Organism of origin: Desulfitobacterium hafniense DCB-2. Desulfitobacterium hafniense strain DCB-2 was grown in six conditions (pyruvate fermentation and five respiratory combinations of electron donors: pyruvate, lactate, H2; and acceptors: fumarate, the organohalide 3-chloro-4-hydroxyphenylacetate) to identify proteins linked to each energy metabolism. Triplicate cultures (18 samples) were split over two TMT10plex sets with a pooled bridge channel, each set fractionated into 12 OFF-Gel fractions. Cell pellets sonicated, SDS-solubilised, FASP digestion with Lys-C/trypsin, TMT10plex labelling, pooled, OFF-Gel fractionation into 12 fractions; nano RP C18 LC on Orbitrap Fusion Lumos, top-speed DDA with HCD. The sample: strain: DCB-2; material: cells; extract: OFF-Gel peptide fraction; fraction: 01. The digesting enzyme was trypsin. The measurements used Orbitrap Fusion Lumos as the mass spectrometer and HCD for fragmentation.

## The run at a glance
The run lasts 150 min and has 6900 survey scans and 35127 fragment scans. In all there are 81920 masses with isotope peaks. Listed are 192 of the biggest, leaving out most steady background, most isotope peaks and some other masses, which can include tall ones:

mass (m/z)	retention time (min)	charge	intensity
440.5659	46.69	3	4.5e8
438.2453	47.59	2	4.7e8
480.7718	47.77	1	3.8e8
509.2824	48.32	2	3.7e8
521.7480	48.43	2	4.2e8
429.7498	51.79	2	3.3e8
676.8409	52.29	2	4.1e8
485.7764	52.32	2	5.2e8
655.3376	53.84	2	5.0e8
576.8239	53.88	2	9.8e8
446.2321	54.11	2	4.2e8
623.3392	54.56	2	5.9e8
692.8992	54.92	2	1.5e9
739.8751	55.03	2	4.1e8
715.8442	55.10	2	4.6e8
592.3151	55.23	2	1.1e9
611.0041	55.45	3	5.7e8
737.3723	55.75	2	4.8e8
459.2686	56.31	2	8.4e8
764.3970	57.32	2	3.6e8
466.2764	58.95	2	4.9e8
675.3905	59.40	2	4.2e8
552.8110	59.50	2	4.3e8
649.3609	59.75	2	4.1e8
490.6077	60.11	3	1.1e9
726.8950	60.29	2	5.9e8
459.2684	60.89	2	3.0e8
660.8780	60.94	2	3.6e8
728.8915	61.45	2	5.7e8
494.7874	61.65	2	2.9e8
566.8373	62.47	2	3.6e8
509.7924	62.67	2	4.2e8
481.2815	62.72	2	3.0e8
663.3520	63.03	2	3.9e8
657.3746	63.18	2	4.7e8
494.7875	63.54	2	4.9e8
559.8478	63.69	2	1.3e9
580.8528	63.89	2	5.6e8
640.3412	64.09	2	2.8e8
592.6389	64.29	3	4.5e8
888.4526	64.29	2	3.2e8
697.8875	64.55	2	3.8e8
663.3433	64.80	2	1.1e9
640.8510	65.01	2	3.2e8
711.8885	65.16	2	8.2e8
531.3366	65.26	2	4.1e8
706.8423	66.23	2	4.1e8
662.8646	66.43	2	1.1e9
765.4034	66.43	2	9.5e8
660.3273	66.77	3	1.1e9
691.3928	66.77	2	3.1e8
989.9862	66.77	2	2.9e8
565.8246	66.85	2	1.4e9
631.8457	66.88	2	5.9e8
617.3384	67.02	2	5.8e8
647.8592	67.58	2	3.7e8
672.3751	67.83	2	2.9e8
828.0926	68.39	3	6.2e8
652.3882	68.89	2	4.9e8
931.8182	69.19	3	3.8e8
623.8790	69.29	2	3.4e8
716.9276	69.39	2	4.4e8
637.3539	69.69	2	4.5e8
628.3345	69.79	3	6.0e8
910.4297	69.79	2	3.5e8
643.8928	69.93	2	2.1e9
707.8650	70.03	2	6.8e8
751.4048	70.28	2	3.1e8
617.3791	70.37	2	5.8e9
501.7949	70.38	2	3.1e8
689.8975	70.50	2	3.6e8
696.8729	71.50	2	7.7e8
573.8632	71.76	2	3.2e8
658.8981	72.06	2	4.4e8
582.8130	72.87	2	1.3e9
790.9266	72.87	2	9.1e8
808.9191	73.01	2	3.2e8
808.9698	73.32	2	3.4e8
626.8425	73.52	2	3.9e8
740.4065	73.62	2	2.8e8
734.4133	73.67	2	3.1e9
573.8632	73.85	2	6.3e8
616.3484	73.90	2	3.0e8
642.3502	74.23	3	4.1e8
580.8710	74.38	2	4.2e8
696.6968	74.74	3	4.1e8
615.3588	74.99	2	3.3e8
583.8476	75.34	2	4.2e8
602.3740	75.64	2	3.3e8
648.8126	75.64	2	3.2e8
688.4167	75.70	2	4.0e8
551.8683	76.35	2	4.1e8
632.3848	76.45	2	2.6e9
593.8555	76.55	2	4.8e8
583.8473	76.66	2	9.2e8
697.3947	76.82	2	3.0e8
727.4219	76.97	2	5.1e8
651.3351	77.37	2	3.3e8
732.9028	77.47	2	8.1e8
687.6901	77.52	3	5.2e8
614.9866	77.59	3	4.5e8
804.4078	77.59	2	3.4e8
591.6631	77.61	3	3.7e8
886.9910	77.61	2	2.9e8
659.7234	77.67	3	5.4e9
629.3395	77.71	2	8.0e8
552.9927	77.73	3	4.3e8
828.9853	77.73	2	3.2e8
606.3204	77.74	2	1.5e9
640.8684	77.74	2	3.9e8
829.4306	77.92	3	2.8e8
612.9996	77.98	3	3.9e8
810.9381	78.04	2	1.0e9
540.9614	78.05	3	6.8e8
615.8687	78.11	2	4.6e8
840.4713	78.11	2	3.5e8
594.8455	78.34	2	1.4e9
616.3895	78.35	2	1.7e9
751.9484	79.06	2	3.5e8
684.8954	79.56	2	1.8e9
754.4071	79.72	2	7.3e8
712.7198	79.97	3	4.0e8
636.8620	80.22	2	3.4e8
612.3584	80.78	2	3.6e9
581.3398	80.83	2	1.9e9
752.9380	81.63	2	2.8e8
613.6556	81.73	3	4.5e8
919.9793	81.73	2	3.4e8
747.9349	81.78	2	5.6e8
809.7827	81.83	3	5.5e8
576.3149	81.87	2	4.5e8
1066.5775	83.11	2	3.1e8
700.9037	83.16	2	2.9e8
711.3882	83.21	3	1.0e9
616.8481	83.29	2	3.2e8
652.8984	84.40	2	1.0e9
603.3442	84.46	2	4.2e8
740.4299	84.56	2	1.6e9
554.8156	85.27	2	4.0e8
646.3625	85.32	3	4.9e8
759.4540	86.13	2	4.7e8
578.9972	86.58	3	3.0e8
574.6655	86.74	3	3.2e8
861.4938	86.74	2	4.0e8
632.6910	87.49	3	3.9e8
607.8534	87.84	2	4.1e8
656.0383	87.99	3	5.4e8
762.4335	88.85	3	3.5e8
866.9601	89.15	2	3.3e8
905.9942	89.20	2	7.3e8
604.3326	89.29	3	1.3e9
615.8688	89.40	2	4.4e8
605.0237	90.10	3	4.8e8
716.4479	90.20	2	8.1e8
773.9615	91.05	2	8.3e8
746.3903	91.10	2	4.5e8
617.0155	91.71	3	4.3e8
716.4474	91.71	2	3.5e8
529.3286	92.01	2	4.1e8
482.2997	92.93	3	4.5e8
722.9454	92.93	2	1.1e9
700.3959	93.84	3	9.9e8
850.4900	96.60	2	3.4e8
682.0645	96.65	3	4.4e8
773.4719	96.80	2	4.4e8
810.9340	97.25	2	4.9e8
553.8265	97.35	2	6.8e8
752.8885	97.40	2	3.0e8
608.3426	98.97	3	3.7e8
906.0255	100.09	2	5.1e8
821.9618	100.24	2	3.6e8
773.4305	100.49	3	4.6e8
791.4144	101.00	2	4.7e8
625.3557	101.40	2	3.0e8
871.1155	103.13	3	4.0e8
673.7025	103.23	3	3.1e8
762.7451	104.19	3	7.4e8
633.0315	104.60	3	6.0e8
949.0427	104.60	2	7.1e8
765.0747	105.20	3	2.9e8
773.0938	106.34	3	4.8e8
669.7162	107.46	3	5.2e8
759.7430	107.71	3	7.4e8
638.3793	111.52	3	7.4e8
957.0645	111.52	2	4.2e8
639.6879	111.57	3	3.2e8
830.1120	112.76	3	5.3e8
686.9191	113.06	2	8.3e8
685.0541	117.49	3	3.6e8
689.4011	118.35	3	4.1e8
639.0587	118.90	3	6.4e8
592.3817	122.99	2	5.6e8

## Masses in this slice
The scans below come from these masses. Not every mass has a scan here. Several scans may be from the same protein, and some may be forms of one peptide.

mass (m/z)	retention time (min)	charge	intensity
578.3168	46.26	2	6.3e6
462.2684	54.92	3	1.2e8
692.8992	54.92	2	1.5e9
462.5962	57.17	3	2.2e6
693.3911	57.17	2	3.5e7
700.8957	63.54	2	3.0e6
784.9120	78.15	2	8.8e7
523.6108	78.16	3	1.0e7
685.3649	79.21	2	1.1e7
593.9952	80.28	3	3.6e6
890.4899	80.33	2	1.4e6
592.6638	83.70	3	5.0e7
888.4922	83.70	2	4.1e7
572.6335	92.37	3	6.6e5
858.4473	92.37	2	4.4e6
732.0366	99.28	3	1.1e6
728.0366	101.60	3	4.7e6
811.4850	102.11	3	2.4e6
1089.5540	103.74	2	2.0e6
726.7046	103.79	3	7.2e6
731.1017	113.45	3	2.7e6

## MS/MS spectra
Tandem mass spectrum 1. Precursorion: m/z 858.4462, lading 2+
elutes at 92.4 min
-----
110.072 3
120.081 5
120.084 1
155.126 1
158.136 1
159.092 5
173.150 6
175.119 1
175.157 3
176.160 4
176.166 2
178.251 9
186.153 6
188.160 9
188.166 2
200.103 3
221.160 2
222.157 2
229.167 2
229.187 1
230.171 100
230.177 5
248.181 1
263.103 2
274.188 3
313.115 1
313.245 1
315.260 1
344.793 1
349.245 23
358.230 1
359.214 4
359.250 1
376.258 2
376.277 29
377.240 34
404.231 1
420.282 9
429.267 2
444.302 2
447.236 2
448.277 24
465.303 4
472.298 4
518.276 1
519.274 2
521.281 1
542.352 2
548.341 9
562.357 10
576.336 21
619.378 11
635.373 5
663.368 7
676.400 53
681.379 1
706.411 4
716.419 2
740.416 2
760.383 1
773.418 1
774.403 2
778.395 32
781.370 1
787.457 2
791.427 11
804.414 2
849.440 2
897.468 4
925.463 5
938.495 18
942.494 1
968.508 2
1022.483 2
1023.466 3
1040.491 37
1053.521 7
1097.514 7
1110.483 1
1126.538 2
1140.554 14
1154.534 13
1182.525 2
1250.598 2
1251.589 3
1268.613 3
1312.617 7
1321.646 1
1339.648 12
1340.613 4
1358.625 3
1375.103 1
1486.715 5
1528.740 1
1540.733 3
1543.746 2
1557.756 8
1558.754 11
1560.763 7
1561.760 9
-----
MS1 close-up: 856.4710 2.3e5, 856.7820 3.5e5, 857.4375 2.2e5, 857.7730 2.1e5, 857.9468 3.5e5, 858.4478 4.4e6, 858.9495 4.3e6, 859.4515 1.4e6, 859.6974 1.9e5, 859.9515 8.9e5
Peak labels: 230.17: intact tag, 676.40: y4, 1040.49: b7, 377.24: b1, 778.40: b5, 376.28: y1, 448.28: b2, 349.25: a1, 576.34: b3, 938.50: y6, 1140.55: y8, 1154.53: b9, 1339.65: y10, 791.43: y5, 619.38: y3, 562.36: y2, 420.28: a2, 548.34: a3, 1312.62: a10, 1053.52: y7, 1097.51: b8, 663.37: b4, 120.08: imm(F), 635.37: a4, 159.09: imm(W), 925.46: b6, 1340.61: b10, 897.47: a6, 1251.59: y9-NH3, 1268.61: y9, 200.10: int(AQ), 1023.47: b7-NH3, 1126.54: a9, 849.44: prec-H2O 2+, 774.40: y5-NH3, 1250.60: y9-H2O, 263.10: int(DF), 1022.48: b7-H2O, 760.38: b5-H2O, 1321.65: y10-H2O, 359.25: y1-NH3, 773.42: y5-H2O
Candidates:
1. [+229.1629]-FAQSDFDGGWK[+229.1629] (firm, 99%)
From: Major membrane immunogen, membrane-anchored lipoprotein (Dhaf_1503, B8FP30)

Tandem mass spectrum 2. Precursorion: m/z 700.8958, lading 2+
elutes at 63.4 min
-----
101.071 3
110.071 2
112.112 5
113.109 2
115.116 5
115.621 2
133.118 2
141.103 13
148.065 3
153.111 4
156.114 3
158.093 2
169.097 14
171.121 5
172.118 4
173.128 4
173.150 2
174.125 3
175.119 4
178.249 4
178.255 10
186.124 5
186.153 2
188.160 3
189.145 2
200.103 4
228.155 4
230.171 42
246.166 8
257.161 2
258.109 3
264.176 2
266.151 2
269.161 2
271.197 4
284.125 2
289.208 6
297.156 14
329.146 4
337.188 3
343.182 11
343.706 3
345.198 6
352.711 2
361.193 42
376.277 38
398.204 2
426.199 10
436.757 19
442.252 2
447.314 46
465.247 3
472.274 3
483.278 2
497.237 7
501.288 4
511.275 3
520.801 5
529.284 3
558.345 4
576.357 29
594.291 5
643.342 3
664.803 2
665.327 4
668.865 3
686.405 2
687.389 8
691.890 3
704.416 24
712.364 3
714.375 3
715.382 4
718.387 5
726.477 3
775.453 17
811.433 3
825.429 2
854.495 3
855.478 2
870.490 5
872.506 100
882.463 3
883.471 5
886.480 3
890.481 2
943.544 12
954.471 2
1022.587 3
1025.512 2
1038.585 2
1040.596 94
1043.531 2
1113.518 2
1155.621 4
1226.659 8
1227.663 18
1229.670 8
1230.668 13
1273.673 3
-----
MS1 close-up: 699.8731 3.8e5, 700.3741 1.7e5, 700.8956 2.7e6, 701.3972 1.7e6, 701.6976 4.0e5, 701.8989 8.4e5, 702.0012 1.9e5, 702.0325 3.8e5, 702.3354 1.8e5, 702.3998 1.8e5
Peak labels: none
Candidates: unidentified

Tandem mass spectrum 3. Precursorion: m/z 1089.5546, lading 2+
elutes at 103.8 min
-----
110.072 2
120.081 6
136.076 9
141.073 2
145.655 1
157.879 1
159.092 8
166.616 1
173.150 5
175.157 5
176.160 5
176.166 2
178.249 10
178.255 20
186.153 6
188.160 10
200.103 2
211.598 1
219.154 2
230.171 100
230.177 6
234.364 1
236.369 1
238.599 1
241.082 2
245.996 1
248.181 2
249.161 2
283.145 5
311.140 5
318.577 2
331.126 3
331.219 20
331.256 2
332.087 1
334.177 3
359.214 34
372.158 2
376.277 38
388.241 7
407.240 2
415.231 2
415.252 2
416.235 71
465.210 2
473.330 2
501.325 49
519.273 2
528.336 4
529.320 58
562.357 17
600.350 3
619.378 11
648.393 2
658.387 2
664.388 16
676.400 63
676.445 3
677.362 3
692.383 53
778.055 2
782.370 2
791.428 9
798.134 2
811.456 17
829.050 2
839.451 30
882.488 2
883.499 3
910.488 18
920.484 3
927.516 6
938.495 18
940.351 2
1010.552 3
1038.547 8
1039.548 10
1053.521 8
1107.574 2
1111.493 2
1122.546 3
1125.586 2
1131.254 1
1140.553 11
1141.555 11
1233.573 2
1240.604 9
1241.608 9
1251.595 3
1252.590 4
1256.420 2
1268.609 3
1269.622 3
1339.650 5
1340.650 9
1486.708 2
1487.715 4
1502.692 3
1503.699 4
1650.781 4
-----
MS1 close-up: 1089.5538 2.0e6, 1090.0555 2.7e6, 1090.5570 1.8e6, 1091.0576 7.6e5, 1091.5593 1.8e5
Relative to scan 1, the neutral mass is about 462.22 Da heavier. Recurring here: scan 1's y3, y4, y5, y6, y7, y8, y9 and y10. Moved by the same mass: that scan's b1 to 839.45 (b5 here), b2 to 910.49 (b6 here), b3 to 1038.55 (b7 here), b4 to 1125.59 (b8 here), b5 to 1240.60 (b9 here).
Peak labels: 230.17: intact tag, 416.24: b2, 676.40: y4, 529.32: b3, 692.38: b4, 501.33: a3, 376.28: y1, 359.21: b1, 839.45: b5, 331.22: a1, 910.49: b6, 938.50: y6, 811.46: a5, 562.36: y2, 664.39: a4, 1141.56: y8 M+1, 619.38: y3, 1140.55: y8, 1039.55: b7 M+1, 1241.61: b9 M+1, 136.08: imm(Y), 1240.60: b9, 791.43: y5, 1053.52: y7, 1038.55: b7, 159.09: imm(W), 388.24: a2, 120.08: imm(F), 283.15: int(YF-CO), 311.14: int(YF), 1339.65: y10, 1503.70: b11 M+1, 1252.59: y9-NH3 M+1, 1269.62: y9 M+1, 1251.60: y9-NH3, 1010.55: a7, 1502.69: b11, 920.48: y6-H2O, 1122.55: y8-H2O, 1268.61: y9, 331.13: int(QSD), 334.18: int(GIY), 200.10: int(AQ), 882.49: a6, 1107.57: b8-H2O, 1486.71: y11, 1125.59: b8, 658.39: y4-H2O
Candidates:
1. [+229.1629]-EGIYFAQSDFDGGWK[+229.1629] (firm, 99%)
From: Major membrane immunogen, membrane-anchored lipoprotein (Dhaf_1503, B8FP30)

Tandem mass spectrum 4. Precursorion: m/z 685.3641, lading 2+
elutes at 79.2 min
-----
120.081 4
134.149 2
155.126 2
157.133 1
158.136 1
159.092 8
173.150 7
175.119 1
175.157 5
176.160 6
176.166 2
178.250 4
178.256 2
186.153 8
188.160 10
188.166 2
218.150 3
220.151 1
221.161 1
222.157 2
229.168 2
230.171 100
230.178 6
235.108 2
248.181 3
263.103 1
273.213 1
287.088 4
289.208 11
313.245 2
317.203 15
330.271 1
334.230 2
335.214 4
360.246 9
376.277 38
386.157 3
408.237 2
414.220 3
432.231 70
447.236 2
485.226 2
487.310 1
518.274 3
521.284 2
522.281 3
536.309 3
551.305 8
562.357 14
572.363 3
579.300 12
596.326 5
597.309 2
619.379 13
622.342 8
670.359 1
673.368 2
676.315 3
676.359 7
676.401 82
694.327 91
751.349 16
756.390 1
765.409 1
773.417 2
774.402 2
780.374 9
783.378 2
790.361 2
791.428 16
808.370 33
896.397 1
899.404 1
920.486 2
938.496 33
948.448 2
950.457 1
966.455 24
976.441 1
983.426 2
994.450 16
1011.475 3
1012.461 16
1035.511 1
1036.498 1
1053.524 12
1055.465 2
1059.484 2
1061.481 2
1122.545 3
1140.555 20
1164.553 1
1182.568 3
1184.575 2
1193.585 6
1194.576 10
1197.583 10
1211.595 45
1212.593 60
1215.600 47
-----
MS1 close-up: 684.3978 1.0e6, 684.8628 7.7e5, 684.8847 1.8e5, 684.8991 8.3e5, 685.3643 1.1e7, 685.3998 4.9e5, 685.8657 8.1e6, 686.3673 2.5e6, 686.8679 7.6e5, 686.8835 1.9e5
Relative to scan 1, this peptide measures about 346.16 Da lighter. The peaks in common include scan 1's y1, y2, y3, y4, y5, y6 and y7. Shifted by that mass: that scan's b4 to 317.20 (b1 here), b5 to 432.23 (b2 here), b6 to 579.30 (b3 here), b7 to 694.33 (b4 here), b8 to 751.35 (b5 here).
Peak labels: 230.17: intact tag, 694.33: b4, 676.40: y4, 432.23: b2, 376.28: y1, 808.37: b6, 938.50: y6, 966.46: a7, 791.43: y5, 994.45: b7, 751.35: b5, 317.20: b1, 562.36: y2, 619.38: y3, 579.30: b3, 1053.52: y7, 289.21: a1, 780.37: a6, 159.09: imm(W), 551.31: a3, 676.36: prec-H2O 2+, 120.08: imm(F), 676.32: b4-H2O, 414.22: b2-H2O, 235.11: int(DF-CO), 774.40: y5-NH3, 790.36: b6-H2O, 920.49: y6-H2O, 773.42: y5-H2O, 1036.50: y7-NH3, 1035.51: y7-H2O, 263.10: int(DF), 976.44: b7-H2O
Candidates:
1. [+229.1629]-SDFDGGWK[+229.1629] (firm, 99%)
From: Major membrane immunogen, membrane-anchored lipoprotein (Dhaf_1503, B8FP30)

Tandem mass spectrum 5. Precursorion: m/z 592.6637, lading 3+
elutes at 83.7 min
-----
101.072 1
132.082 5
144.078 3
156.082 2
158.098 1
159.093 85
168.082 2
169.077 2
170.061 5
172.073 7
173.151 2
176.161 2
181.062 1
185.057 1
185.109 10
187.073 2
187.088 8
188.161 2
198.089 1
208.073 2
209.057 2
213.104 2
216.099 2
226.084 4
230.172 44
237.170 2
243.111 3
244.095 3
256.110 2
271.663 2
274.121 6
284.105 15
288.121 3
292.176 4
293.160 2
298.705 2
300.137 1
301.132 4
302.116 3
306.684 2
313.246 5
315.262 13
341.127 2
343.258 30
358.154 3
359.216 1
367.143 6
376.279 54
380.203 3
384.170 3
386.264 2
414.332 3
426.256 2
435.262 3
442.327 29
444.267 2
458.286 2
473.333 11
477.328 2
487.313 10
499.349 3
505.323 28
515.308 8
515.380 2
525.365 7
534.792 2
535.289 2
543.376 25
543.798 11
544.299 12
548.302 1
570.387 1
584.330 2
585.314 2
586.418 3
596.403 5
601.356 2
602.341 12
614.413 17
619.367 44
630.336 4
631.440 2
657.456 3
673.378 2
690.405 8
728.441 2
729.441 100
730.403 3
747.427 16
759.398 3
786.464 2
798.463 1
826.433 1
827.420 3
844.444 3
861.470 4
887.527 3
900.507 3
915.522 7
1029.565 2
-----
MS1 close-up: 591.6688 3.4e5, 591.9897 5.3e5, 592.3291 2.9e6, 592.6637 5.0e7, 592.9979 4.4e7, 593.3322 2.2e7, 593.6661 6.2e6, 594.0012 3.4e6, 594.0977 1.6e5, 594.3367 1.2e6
Peak labels: 729.44: b5, 159.09: imm(W), 376.28: y1, 230.17: intact tag, 619.37: y3, 343.26: b1, 442.33: b2, 505.32: y2, 543.38: b3, 614.41: b4, 747.43: y5, 315.26: a1, 602.34: y3-NH3, 487.31: y2-H2O, 690.41: y4, 525.37: b3-H2O, 172.07: int(NG), 915.52: b6, 274.12: int(DW-CO), 596.40: b4-H2O, 226.08: int(NE-H2O), 301.13: int(WN), 861.47: y6, 302.12: int(DW), 887.53: a6, 414.33: a2, 358.15: int(WNG), 730.40: y5-NH3, 844.44: y6-NH3, 586.42: a4, 288.12: int(TAD), 243.11: int(NGA), 144.08: int(NG-CO), 244.10: int(NE), 601.36: y3-H2O, 216.10: int(NE-CO), 515.38: a3, 1029.57: b7, 187.07: int(AD), 673.38: y4-NH3
Candidates:
1. [+229.1629]-IVTADWNGANEK[+229.1629] (firm, 99%)
From: Major membrane immunogen, membrane-anchored lipoprotein (Dhaf_1503, B8FP30)

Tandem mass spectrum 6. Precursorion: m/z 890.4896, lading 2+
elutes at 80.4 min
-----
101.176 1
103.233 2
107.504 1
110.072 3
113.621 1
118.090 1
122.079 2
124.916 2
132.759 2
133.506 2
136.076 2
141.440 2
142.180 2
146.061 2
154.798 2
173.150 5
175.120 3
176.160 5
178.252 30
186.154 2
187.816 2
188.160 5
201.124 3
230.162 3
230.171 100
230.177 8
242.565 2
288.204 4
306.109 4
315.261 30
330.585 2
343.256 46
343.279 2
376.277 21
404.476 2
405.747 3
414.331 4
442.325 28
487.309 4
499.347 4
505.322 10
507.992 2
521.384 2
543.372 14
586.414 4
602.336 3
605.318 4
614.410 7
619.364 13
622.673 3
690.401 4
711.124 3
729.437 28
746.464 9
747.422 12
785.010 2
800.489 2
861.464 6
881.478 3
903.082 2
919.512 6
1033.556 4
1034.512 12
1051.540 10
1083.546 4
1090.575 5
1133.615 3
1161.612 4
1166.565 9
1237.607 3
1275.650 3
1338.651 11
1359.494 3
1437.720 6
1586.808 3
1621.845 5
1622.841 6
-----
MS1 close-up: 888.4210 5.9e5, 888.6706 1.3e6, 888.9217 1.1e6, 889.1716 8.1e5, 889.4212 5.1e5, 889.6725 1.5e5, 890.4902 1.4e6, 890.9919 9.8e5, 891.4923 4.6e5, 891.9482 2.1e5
Against scan 5, the neutral mass is about 4.00 Da heavier. Shared peaks include scan 5's b4, b5, y1, y2, y3, y4, y5 and y6. Moved by the same mass: that scan's b6 to 919.51, b7 to 1033.56.
Peak labels: 230.17: intact tag, 343.26: b1, 315.26: a1, 442.33: b2, 729.44: b5, 376.28: y1, 543.37: b3, 619.36: y3, 747.42: y5, 1034.51: y7-NH3, 1338.65: y10, 1051.54: y7, 505.32: y2, 1166.57: y8, 614.41: b4, 919.51: b6, 1437.72: y11, 861.46: y6, 1090.58: b8, 487.31: y2-H2O, 414.33: a2, 690.40: y4, 1033.56: b7, 586.41: a4, 1161.61: b9, 306.11: int(DW[+3.9949]), 1275.65: b10, 602.34: y3-NH3, 1133.62: a9, 1237.61: y9, 201.12: int(VT), 881.48: prec-H2O 2+
Candidates:
1. [+229.1629]-IVTADW[+3.9949]NGANEK[+229.1629] (good, 90%)
From: Major membrane immunogen, membrane-anchored lipoprotein (Dhaf_1503, B8FP30)

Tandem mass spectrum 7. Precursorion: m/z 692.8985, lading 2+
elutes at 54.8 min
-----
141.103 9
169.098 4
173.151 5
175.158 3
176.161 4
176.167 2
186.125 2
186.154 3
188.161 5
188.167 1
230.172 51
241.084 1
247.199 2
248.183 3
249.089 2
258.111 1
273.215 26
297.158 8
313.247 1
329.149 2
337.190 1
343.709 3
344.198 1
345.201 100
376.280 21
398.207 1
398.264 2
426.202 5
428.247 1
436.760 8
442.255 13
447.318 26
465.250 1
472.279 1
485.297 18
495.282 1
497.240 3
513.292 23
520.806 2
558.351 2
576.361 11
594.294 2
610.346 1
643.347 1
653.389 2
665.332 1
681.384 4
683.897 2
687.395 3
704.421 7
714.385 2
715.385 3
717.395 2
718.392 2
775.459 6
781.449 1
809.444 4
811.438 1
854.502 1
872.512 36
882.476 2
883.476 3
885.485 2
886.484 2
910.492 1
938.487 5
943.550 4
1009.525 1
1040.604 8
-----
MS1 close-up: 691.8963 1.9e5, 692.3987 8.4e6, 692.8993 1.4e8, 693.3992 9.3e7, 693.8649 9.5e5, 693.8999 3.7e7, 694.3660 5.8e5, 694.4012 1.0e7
Peak labels: 345.20: b1, 230.17: intact tag, 872.51: y6, 447.32: y2, 513.29: b3, 376.28: y1, 485.30: a3, 442.26: b2, 576.36: y3, 141.10: int(PA-CO), 436.76: y6 2+, 1040.60: y8, 297.16: int(PAQ), 704.42: y4, 775.46: y5, 426.20: int(PAQE), 938.49: b7, 943.55: y7, 809.44: b6, 681.38: b5, 169.10: int(PA), 687.40: y4-NH3, 497.24: int(PAQEA), 343.71: y4-H2O 2+, 653.39: a5, 683.90: prec-H2O 2+, 558.35: y3-H2O, 520.81: y8 2+, 594.29: int(PAPAQE), 329.15: int(AQE), 910.49: a7, 610.35: b4, 344.20: y4-NH3 2+, 465.25: int(PAPAQ), 781.45: a6, 854.50: y6-H2O, 337.19: int(PAPA), 428.25: y6-NH3 2+, 1009.53: b8, 258.11: int(QE), 472.28: y7 2+, 495.28: b3-H2O
Candidates:
1. [+229.1629]-DPAPAQEAK[+229.1629] (firm, 99%)
From: Major membrane immunogen, membrane-anchored lipoprotein (Dhaf_1503, B8FP30)

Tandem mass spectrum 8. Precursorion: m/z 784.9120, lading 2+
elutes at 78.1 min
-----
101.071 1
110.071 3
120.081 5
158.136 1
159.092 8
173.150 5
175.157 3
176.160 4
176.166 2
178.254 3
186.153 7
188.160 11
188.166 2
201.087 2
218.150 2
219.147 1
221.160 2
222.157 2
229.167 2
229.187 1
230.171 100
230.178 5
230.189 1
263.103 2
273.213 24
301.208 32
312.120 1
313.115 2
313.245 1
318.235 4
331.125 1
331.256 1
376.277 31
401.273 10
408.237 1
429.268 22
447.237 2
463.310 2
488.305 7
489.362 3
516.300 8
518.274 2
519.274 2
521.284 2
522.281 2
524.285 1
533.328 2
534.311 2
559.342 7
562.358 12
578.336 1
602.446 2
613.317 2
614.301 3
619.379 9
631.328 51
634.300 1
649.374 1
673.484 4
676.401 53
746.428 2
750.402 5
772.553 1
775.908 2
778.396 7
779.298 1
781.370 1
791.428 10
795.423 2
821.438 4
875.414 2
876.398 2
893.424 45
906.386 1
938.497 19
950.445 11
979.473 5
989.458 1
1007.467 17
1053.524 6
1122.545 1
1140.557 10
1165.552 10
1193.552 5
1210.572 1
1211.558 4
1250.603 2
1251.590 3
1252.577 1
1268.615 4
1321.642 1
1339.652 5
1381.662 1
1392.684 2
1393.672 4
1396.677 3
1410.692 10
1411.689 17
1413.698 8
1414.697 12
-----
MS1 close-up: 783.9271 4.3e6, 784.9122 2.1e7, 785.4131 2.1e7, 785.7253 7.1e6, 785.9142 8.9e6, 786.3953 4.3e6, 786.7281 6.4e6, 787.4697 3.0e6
Relative to scan 1, the neutral mass is about 147.07 Da lighter. Shared peaks include scan 1's y2, y3, y4, y5, y6, y7, y8 and y9. Shifted by that mass: that scan's b2 to 301.21 (b1 here), b3 to 429.27 (b2 here), b4 to 516.30 (b3 here), b5 to 631.33 (b4 here), b6 to 778.40 (b5 here).
Peak labels: 230.17: intact tag, 676.40: y4, 631.33: b4, 893.42: b6, 301.21: b1, 376.28: y1, 273.21: a1, 429.27: b2, 938.50: y6, 1007.47: b8, 562.36: y2, 950.45: b7, 1165.55: a9, 791.43: y5, 401.27: a2, 1140.56: y8, 619.38: y3, 516.30: b3, 159.09: imm(W), 778.40: b5, 488.31: a3, 1053.52: y7, 979.47: a8, 1193.55: b9, 750.40: a5, 120.08: imm(F), 1268.62: y9, 1251.59: y9-NH3, 614.30: b4-NH3, 613.32: b4-H2O, 876.40: b6-NH3, 313.12: int(QSD-H2O), 875.41: b6-H2O, 263.10: int(DF), 775.91: prec-H2O 2+, 1250.60: y9-H2O, 1122.55: y8-H2O, 101.07: imm(Q), 331.13: int(QSD), 989.46: b8-H2O
Candidates:
1. [+229.1629]-AQSDFDGGWK[+229.1629] (firm, 99%)
From: Major membrane immunogen, membrane-anchored lipoprotein (Dhaf_1503, B8FP30)

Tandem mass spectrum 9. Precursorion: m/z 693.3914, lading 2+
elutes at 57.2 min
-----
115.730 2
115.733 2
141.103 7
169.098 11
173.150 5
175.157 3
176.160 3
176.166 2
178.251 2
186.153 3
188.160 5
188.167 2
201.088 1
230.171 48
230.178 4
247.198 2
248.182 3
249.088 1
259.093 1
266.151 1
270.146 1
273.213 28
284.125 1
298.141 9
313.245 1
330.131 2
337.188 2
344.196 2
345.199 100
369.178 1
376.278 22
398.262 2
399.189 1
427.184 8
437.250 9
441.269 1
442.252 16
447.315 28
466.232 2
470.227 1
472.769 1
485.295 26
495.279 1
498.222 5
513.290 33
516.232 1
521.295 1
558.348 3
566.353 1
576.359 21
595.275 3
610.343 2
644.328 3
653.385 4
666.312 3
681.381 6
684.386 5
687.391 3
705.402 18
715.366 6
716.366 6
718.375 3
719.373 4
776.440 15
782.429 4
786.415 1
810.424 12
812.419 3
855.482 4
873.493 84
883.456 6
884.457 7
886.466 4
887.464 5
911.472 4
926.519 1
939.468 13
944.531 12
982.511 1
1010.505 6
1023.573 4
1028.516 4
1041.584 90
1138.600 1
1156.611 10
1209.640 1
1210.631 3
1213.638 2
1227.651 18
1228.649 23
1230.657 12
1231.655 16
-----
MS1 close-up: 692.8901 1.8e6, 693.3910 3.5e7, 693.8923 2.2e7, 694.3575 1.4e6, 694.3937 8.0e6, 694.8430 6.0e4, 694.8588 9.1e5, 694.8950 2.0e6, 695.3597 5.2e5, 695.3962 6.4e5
Compared with scan 7, the neutral mass is about 0.99 Da heavier. Recurring here: scan 7's b1, b2, b3, b4, b5, y1, y2 and y3. Moved by the same mass: that scan's b6 to 810.42, b7 to 939.47, b8 to 1010.51, y4 to 705.40, y5 to 776.44.
Peak labels: 345.20: b1, 1041.58: y8, 873.49: y6, 230.17: intact tag, 513.29: b3, 447.32: y2, 485.30: a3, 376.28: y1, 576.36: y3, 705.40: y4, 442.25: b2, 776.44: y5, 939.47: b7, 944.53: y7, 810.42: b6, 169.10: int(PA), 437.25: y6 2+, 298.14: int(PAQ[+0.9840]), 427.18: int(PAQ[+0.9840]E), 141.10: int(PA-CO), 681.38: b5, 1010.51: b8, 498.22: int(PAQ[+0.9840]EA), 684.39: prec-H2O 2+, 782.43: a6, 855.48: y6-H2O, 1023.57: y8-H2O, 911.47: a7, 653.39: a5, 687.39: y4-H2O, 595.28: int(PAPAQ[+0.9840]E), 558.35: y3-H2O, 466.23: int(PAPAQ[+0.9840]), 610.34: b4, 330.13: int(AQ[+0.9840]E), 337.19: int(PAPA), 344.20: y4-H2O 2+, 495.28: b3-H2O, 201.09: int(AQ[+0.9840]), 982.51: a8, 259.09: int(Q[+0.9840]E), 266.15: int(PAP), 521.30: y8 2+, 472.77: y7 2+, 369.18: int(APAQ[+0.9840]), 926.52: y7-H2O
Candidates:
1. [+229.1629]-DPAPAQ[+0.9840]EAK[+229.1629] (firm, 99%)
From: Major membrane immunogen, membrane-anchored lipoprotein (Dhaf_1503, B8FP30)

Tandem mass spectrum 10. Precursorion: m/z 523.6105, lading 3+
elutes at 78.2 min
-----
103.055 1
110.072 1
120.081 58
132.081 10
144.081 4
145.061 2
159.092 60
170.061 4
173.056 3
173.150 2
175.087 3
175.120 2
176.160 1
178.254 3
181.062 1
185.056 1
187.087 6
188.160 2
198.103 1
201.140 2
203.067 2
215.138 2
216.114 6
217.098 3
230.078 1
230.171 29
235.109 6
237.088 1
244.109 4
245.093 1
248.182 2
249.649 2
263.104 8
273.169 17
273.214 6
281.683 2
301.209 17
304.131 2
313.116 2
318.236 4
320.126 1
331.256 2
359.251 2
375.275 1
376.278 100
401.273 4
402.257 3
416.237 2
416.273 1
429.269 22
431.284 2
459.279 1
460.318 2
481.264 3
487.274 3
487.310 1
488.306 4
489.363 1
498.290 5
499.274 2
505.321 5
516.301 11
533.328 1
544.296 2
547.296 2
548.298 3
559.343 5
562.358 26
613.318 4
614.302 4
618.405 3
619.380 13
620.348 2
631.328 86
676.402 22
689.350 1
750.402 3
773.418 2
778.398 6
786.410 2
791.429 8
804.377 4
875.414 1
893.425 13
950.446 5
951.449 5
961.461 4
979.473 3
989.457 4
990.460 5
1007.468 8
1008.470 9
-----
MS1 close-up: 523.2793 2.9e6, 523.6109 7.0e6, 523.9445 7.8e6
The same neutral mass as scan 8, at another charge and at about the same time. Recurring here: scan 8's b6, b7, b8, y1, y2, y3, y4 and y5.
Peak labels: 376.28: y1, 631.33: b4, 159.09: imm(W), 120.08: imm(F), 230.17: intact tag, 562.36: y2, 676.40: y4, 429.27: b2, 301.21: b1, 273.17: y2-NH3 2+, 893.43: b6, 619.38: y3, 516.30: b3, 1008.47: b8 M+1, 1007.47: b8, 263.10: int(DF), 791.43: y5, 235.11: int(DF-CO), 778.40: b5, 216.11: int(GW-CO), 273.21: a1, 951.45: b7 M+1, 950.45: b7, 498.29: b3-H2O, 613.32: b4-H2O, 401.27: a2, 614.30: b4-NH3, 488.31: a3, 244.11: int(GW), 989.46: b8-H2O, 750.40: a5, 979.47: a8, 173.06: int(DG), 773.42: y5-H2O, 359.25: y1-NH3, 203.07: int(SD), 499.27: b3-NH3, 281.68: y2 2+, 145.06: int(DG-CO), 185.06: int(SD-H2O), 230.08: int(DGG), 875.41: b6-H2O, 320.13: int(FDG)
Candidates:
1. [+229.1629]-AQSDFDGGWK[+229.1629] (firm, 99%)
From: Major membrane immunogen, membrane-anchored lipoprotein (Dhaf_1503, B8FP30)

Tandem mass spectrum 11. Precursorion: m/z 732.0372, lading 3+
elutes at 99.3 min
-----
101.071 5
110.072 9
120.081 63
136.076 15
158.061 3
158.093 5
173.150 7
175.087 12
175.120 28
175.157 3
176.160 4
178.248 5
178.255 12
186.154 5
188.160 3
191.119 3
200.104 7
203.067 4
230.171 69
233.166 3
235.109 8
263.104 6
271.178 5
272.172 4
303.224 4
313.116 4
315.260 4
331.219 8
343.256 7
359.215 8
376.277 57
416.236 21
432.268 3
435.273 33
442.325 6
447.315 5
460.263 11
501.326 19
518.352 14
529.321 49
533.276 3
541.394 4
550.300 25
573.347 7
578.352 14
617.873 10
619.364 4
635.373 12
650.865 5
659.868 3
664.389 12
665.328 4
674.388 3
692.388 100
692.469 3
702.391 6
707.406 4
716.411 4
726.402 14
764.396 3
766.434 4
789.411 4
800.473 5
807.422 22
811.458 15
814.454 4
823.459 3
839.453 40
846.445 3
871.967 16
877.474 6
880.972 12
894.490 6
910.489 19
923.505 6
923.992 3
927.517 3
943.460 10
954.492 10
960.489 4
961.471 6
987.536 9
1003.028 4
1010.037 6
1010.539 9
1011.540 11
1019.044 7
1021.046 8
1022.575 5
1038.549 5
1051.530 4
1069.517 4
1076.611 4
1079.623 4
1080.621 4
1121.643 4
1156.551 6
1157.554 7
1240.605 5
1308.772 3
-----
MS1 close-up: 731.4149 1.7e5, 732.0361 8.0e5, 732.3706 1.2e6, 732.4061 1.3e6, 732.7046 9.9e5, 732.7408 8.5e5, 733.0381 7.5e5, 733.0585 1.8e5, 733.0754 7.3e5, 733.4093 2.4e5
Relative to scan 3, the neutral mass is about 16.00 Da heavier. The peaks in common include scan 3's b2, b3, b4, b5, b6, b7, b9 and y1. Shifted by that mass: scan 3's y2 to 578.35, y3 to 635.37, y5 to 807.42, y6 to 954.49, y7 to 1069.52.
Peak labels: 692.39: b4, 230.17: intact tag, 120.08: imm(F), 376.28: y1, 529.32: b3, 839.45: b5, 807.42: y5, 416.24: b2, 501.33: a3, 910.49: b6, 136.08: imm(Y), 811.46: a5, 578.35: y2, 635.37: y3, 664.39: a4, 954.49: y6, 331.22: a1, 359.22: b1, 235.11: int(DF-CO), 1157.55: y8 M+1, 200.10: int(AQ), 263.10: int(DF), 1156.55: y8, 101.07: imm(Q), 1240.61: b9, 1038.55: b7, 1069.52: y7, 203.07: int(SD), 789.41: y5-H2O, 674.39: y4-H2O
Candidates:
1. [+229.1629]-EGIYFAQSDFDGGW[+15.9949]K[+229.1629] (good, 90%)
From: Major membrane immunogen, membrane-anchored lipoprotein (Dhaf_1503, B8FP30)

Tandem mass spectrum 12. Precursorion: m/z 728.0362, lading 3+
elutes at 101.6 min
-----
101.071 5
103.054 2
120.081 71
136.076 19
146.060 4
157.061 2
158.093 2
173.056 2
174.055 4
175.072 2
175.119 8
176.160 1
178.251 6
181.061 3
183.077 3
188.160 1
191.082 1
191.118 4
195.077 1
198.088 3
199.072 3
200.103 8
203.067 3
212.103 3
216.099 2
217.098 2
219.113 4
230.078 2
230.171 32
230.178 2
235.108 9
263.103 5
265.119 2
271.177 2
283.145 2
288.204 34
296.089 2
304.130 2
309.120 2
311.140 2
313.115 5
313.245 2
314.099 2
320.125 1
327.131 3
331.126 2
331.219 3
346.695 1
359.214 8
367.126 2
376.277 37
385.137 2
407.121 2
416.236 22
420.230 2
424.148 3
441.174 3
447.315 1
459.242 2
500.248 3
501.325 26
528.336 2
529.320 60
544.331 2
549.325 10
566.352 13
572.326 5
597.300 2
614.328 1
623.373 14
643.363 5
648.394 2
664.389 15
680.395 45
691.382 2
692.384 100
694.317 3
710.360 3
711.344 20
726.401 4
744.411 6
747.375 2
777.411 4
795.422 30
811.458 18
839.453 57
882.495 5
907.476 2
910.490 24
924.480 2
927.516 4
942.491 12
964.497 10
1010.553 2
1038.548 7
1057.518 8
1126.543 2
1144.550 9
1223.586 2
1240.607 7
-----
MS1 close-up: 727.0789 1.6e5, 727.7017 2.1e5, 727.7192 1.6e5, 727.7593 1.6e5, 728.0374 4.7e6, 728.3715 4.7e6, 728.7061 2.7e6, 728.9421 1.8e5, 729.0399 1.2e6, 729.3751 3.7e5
Compared with scan 3, the neutral mass is about 3.99 Da heavier. Shared peaks include that scan's b2, b3, b4, b5, b6, b7, b9 and y1. Moved by the same mass: that scan's y2 to 566.35, y3 to 623.37, y4 to 680.40, y5 to 795.42, y6 to 942.49.
Peak labels: 692.38: b4, 120.08: imm(F), 529.32: b3, 839.45: b5, 680.40: y4, 376.28: y1, 230.17: intact tag, 795.42: y5, 501.33: a3, 910.49: b6, 416.24: b2, 136.08: imm(Y), 811.46: a5, 664.39: a4, 623.37: y3, 566.35: y2, 942.49: y6, 549.33: y2-NH3, 1144.55: y8, 235.11: int(DF-CO), 359.21: b1, 200.10: int(AQ), 1057.52: y7, 1240.61: b9, 1038.55: b7, 263.10: int(DF), 882.50: a6, 313.12: int(QSD-H2O), 101.07: imm(Q), 191.12: int(FA-CO), 219.11: int(FA), 777.41: y5-H2O, 203.07: int(SD), 331.22: a1, 198.09: int(QS-H2O), 230.08: int(DGG), 924.48: y6-H2O, 1126.54: y8-H2O, 331.13: int(QSD), 1010.55: a7, 283.15: int(YF-CO), 216.10: int(QS), 1223.59: b9-NH3, 311.14: int(YF), 173.06: int(DG), 175.07: int(SD-CO), 320.13: int(FDG)
Candidates:
1. [+229.1629]-EGIYFAQSDFDGGW[+3.9949]K[+229.1629] (good, 90%)
From: Major membrane immunogen, membrane-anchored lipoprotein (Dhaf_1503, B8FP30)

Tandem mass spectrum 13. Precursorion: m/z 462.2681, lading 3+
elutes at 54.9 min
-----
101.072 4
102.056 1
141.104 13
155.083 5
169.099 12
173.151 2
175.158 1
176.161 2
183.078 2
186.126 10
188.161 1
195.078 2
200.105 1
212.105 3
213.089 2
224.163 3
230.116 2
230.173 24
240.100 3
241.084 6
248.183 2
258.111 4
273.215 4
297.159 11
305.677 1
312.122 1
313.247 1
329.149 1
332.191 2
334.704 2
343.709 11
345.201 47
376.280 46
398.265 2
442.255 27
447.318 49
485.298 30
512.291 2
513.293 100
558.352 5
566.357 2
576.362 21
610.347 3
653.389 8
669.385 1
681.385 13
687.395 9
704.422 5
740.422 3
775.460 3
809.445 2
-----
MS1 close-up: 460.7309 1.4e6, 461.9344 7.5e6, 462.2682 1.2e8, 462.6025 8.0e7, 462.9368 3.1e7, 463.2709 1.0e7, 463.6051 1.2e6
Same neutral mass as scan 7, at another charge and at about the same time. The peaks in common include that scan's b4, b5, b6, y1, y2, y3, y4 and y5.
Peak labels: 513.29: b3, 447.32: y2, 345.20: b1, 376.28: y1, 485.30: a3, 442.26: b2, 230.17: intact tag, 576.36: y3, 141.10: int(PA-CO), 681.39: b5, 169.10: int(PA), 297.16: int(PAQ), 343.71: y4-H2O 2+, 687.40: y4-NH3, 653.39: a5, 558.35: y3-H2O, 704.42: y4, 101.07: imm(Q), 258.11: int(QE), 240.10: int(QE-H2O), 775.46: y5, 224.16: y2 2+, 610.35: b4, 230.12: int(QE-CO), 809.45: b6, 512.29: y8-NH3 2+, 102.06: imm(E), 200.11: int(AQ), 329.15: int(AQE)
Candidates:
1. [+229.1629]-DPAPAQEAK[+229.1629] (firm, 99%)
From: Major membrane immunogen, membrane-anchored lipoprotein (Dhaf_1503, B8FP30)

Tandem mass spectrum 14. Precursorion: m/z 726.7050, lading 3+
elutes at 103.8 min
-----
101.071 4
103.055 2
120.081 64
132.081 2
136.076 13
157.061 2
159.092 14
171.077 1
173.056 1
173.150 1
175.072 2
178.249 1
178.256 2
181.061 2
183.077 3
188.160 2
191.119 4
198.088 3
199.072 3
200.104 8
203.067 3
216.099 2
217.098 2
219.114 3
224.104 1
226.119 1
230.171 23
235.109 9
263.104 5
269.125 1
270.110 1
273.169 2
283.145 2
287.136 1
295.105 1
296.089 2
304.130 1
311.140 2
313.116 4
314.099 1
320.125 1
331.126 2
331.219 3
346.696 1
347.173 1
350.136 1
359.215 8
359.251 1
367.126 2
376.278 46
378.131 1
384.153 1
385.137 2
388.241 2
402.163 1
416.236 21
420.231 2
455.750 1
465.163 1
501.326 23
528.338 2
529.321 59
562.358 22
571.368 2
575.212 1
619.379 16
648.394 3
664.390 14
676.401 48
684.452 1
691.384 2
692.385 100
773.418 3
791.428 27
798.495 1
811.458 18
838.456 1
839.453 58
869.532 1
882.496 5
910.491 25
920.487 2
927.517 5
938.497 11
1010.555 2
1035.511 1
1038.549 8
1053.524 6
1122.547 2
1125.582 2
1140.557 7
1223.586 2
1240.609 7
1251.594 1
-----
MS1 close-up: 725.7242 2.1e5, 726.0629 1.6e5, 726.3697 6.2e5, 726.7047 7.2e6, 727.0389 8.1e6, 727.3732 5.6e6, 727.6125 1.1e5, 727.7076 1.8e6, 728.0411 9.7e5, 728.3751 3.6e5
Same neutral mass as scan 3, at another charge and at about the same time. Recurring here: scan 3's y1, y2, y3, y4, y5, y6, y7 and y8.
Peak labels: 692.39: b4, 120.08: imm(F), 529.32: b3, 839.45: b5, 676.40: y4, 376.28: y1, 791.43: y5, 910.49: b6, 501.33: a3, 230.17: intact tag, 562.36: y2, 416.24: b2, 811.46: a5, 619.38: y3, 159.09: imm(W), 664.39: a4, 136.08: imm(Y), 938.50: y6, 235.11: int(DF-CO), 1038.55: b7, 200.10: int(AQ), 359.22: b1, 1140.56: y8, 1240.61: b9, 1053.52: y7, 882.50: a6, 263.10: int(DF), 313.12: int(QSD-H2O), 101.07: imm(Q), 191.12: int(FA-CO), 203.07: int(SD), 219.11: int(FA), 331.22: a1, 773.42: y5-H2O, 198.09: int(QS-H2O), 1010.56: a7, 283.15: int(YF-CO), 216.10: int(QS), 331.13: int(QSD), 1223.59: b9-NH3, 175.07: int(SD-CO), 273.17: y2-NH3 2+, 388.24: a2, 311.14: int(YF), 920.49: y6-H2O, 1122.55: y8-H2O, 1125.58: b8, 359.25: y1-NH3, 1035.51: y7-H2O, 320.13: int(FDG), 378.13: int(DFD), 1251.59: y9-NH3, 287.14: int(AQS), 350.14: int(SDF), 269.13: int(AQS-H2O), 347.17: int(FAQ), 173.06: int(DG), 402.16: int(AQSD), 465.16: int(SDFD)
Candidates:
1. [+229.1629]-EGIYFAQSDFDGGWK[+229.1629] (firm, 99%)
From: Major membrane immunogen, membrane-anchored lipoprotein (Dhaf_1503, B8FP30)

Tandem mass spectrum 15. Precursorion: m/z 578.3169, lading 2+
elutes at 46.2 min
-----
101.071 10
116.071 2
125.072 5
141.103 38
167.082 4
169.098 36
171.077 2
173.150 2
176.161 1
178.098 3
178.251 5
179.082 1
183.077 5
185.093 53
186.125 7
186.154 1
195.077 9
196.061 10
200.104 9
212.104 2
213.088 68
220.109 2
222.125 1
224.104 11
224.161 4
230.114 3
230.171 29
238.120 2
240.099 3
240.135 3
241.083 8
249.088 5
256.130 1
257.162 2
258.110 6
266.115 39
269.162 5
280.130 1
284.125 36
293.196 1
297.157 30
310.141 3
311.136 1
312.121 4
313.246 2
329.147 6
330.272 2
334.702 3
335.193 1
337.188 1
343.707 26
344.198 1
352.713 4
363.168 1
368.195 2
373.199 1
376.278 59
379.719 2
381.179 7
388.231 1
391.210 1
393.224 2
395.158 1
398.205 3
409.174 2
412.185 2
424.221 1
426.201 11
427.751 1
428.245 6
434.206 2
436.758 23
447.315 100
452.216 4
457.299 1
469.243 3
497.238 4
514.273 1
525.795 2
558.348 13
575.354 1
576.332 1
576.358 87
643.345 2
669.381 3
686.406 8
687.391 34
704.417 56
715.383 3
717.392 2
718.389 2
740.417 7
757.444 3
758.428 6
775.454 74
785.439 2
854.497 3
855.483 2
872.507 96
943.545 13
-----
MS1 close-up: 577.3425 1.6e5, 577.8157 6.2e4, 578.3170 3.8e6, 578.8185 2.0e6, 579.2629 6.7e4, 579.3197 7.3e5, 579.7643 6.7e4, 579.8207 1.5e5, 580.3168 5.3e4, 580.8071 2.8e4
Relative to scan 7, the neutral mass is about 229.16 Da lighter. Recurring here: scan 7's y1, y2, y3, y4, y5, y6, y6 2+ and y7. Moved by the same mass: scan 7's b2 to 213.09, b3 to 284.13, b4 to 381.18, b5 to 452.22.
Peak labels: 447.32: y2, 872.51: y6, 576.36: y3, 775.45: y5, 213.09: b2, 376.28: y1, 704.42: y4, 185.09: a2, 266.12: b3-H2O, 141.10: int(PA-CO), 284.13: b3, 169.10: int(PA), 687.39: y4-NH3, 297.16: int(PAQ), 230.17: intact tag, 343.71: y4-H2O 2+, 436.76: y6 2+, 558.35: y3-H2O, 943.55: y7, 426.20: int(PAQE), 101.07: imm(Q), 200.10: int(AQ), 195.08: b2-H2O, 686.41: y4-H2O, 381.18: b4, 258.11: int(QE), 428.25: y6-NH3 2+, 329.15: int(AQE), 758.43: y5-NH3, 452.22: b5, 497.24: int(PAQEA), 352.71: y4 2+, 854.50: y6-H2O, 240.14: int(APA), 240.10: int(QE-H2O), 230.11: int(QE-CO), 757.44: y5-H2O, 368.20: int(APAQ), 855.48: y6-NH3, 434.21: b5-H2O, 379.72: y5-NH3 2+, 256.13: a3, 427.75: y6-H2O 2+, 311.14: int(AQE-H2O), 388.23: y5 2+, 424.22: a5, 337.19: int(PAPA), 344.20: y4-NH3 2+, 363.17: b4-H2O
Candidates:
1. DPAPAQEAK[+229.1629] (firm, 99%)
From: Major membrane immunogen, membrane-anchored lipoprotein (Dhaf_1503, B8FP30)

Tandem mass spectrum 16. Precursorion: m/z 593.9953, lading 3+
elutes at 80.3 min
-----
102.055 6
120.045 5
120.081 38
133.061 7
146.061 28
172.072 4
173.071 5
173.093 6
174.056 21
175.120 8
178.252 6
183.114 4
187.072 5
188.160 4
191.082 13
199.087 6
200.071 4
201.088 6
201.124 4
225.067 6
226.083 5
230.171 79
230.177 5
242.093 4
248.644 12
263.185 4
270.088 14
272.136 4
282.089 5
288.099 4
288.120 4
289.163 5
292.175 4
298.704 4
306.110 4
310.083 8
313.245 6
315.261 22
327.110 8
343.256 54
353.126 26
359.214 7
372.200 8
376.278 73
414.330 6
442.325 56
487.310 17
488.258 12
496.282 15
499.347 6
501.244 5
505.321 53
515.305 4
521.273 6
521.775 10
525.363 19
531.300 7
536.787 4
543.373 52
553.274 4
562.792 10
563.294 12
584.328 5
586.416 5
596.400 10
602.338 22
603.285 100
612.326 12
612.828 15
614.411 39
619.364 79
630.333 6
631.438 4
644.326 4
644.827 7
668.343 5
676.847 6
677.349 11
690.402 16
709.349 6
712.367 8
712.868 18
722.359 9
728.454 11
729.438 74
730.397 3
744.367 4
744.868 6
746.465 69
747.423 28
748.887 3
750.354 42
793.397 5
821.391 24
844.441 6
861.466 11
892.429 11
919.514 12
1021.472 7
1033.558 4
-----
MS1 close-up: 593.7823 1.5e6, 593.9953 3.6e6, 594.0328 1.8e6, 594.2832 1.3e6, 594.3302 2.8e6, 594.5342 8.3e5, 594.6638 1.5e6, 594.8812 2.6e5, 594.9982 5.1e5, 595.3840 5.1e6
The same neutral mass as scan 6, at another charge and at about the same time. Recurring here: that scan's b6, b7, y1, y2, y3, y4, y5 and y6.
Peak labels: 230.17: intact tag, 619.36: y3, 729.44: b5, 376.28: y1, 442.33: b2, 343.26: b1, 505.32: y2, 543.37: b3, 614.41: b4, 747.42: y5, 315.26: a1, 602.34: y3-NH3, 525.36: b3-H2O, 487.31: y2-H2O, 690.40: y4, 919.51: b6, 861.47: y6, 596.40: b4-H2O, 173.09: int(TA), 102.06: imm(E), 414.33: a2, 844.44: y6-NH3, 586.42: a4, 187.07: int(AD), 288.12: int(TAD), 201.12: int(VT), 172.07: int(NG), 183.11: int(VT-H2O), 306.11: int(DW[+3.9949]), 1033.56: b7, 730.40: y5-NH3
Candidates:
1. [+229.1629]-IVTADW[+3.9949]NGANEK[+229.1629] (good, 90%)
From: Major membrane immunogen, membrane-anchored lipoprotein (Dhaf_1503, B8FP30)

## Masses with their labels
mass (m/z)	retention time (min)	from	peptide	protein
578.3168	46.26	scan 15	DPAPAQEAK[+229.1629]	Major membrane immunogen, membrane-anchored lipoprotein (B8FP30)
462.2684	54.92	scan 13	[+229.1629]-DPAPAQEAK[+229.1629]	Major membrane immunogen, membrane-anchored lipoprotein (B8FP30)
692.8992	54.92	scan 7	[+229.1629]-DPAPAQEAK[+229.1629]	Major membrane immunogen, membrane-anchored lipoprotein (B8FP30)
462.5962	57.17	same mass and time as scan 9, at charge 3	[+229.1629]-DPAPAQ[+0.9840]EAK[+229.1629]	Major membrane immunogen, membrane-anchored lipoprotein (B8FP30)
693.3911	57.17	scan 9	[+229.1629]-DPAPAQ[+0.9840]EAK[+229.1629]	Major membrane immunogen, membrane-anchored lipoprotein (B8FP30)
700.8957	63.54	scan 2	not assigned	-
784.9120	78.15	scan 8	[+229.1629]-AQSDFDGGWK[+229.1629]	Major membrane immunogen, membrane-anchored lipoprotein (B8FP30)
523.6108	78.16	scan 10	[+229.1629]-AQSDFDGGWK[+229.1629]	Major membrane immunogen, membrane-anchored lipoprotein (B8FP30)
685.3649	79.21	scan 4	[+229.1629]-SDFDGGWK[+229.1629]	Major membrane immunogen, membrane-anchored lipoprotein (B8FP30)
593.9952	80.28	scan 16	[+229.1629]-IVTADW[+3.9949]NGANEK[+229.1629]	Major membrane immunogen, membrane-anchored lipoprotein (B8FP30)
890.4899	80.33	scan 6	[+229.1629]-IVTADW[+3.9949]NGANEK[+229.1629]	Major membrane immunogen, membrane-anchored lipoprotein (B8FP30)
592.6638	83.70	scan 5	[+229.1629]-IVTADWNGANEK[+229.1629]	Major membrane immunogen, membrane-anchored lipoprotein (B8FP30)
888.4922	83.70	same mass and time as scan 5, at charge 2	[+229.1629]-IVTADWNGANEK[+229.1629]	Major membrane immunogen, membrane-anchored lipoprotein (B8FP30)
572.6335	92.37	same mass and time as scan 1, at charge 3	[+229.1629]-FAQSDFDGGWK[+229.1629]	Major membrane immunogen, membrane-anchored lipoprotein (B8FP30)
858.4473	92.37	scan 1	[+229.1629]-FAQSDFDGGWK[+229.1629]	Major membrane immunogen, membrane-anchored lipoprotein (B8FP30)
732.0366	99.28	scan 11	[+229.1629]-EGIYFAQSDFDGGW[+15.9949]K[+229.1629]	Major membrane immunogen, membrane-anchored lipoprotein (B8FP30)
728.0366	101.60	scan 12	[+229.1629]-EGIYFAQSDFDGGW[+3.9949]K[+229.1629]	Major membrane immunogen, membrane-anchored lipoprotein (B8FP30)
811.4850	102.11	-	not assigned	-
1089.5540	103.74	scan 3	[+229.1629]-EGIYFAQSDFDGGWK[+229.1629]	Major membrane immunogen, membrane-anchored lipoprotein (B8FP30)
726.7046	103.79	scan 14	[+229.1629]-EGIYFAQSDFDGGWK[+229.1629]	Major membrane immunogen, membrane-anchored lipoprotein (B8FP30)
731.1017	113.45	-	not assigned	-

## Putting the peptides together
- Scans 1, 3, 4, 5, 6, 7, 8, 9, 10, 11, 12, 13, 14, 15 and 16: 6 peptides of Major membrane immunogen, membrane-anchored lipoprotein (Dhaf_1503, B8FP30). These scans cover residues 35-43, 46-60 and 72-83 of its 415 residues.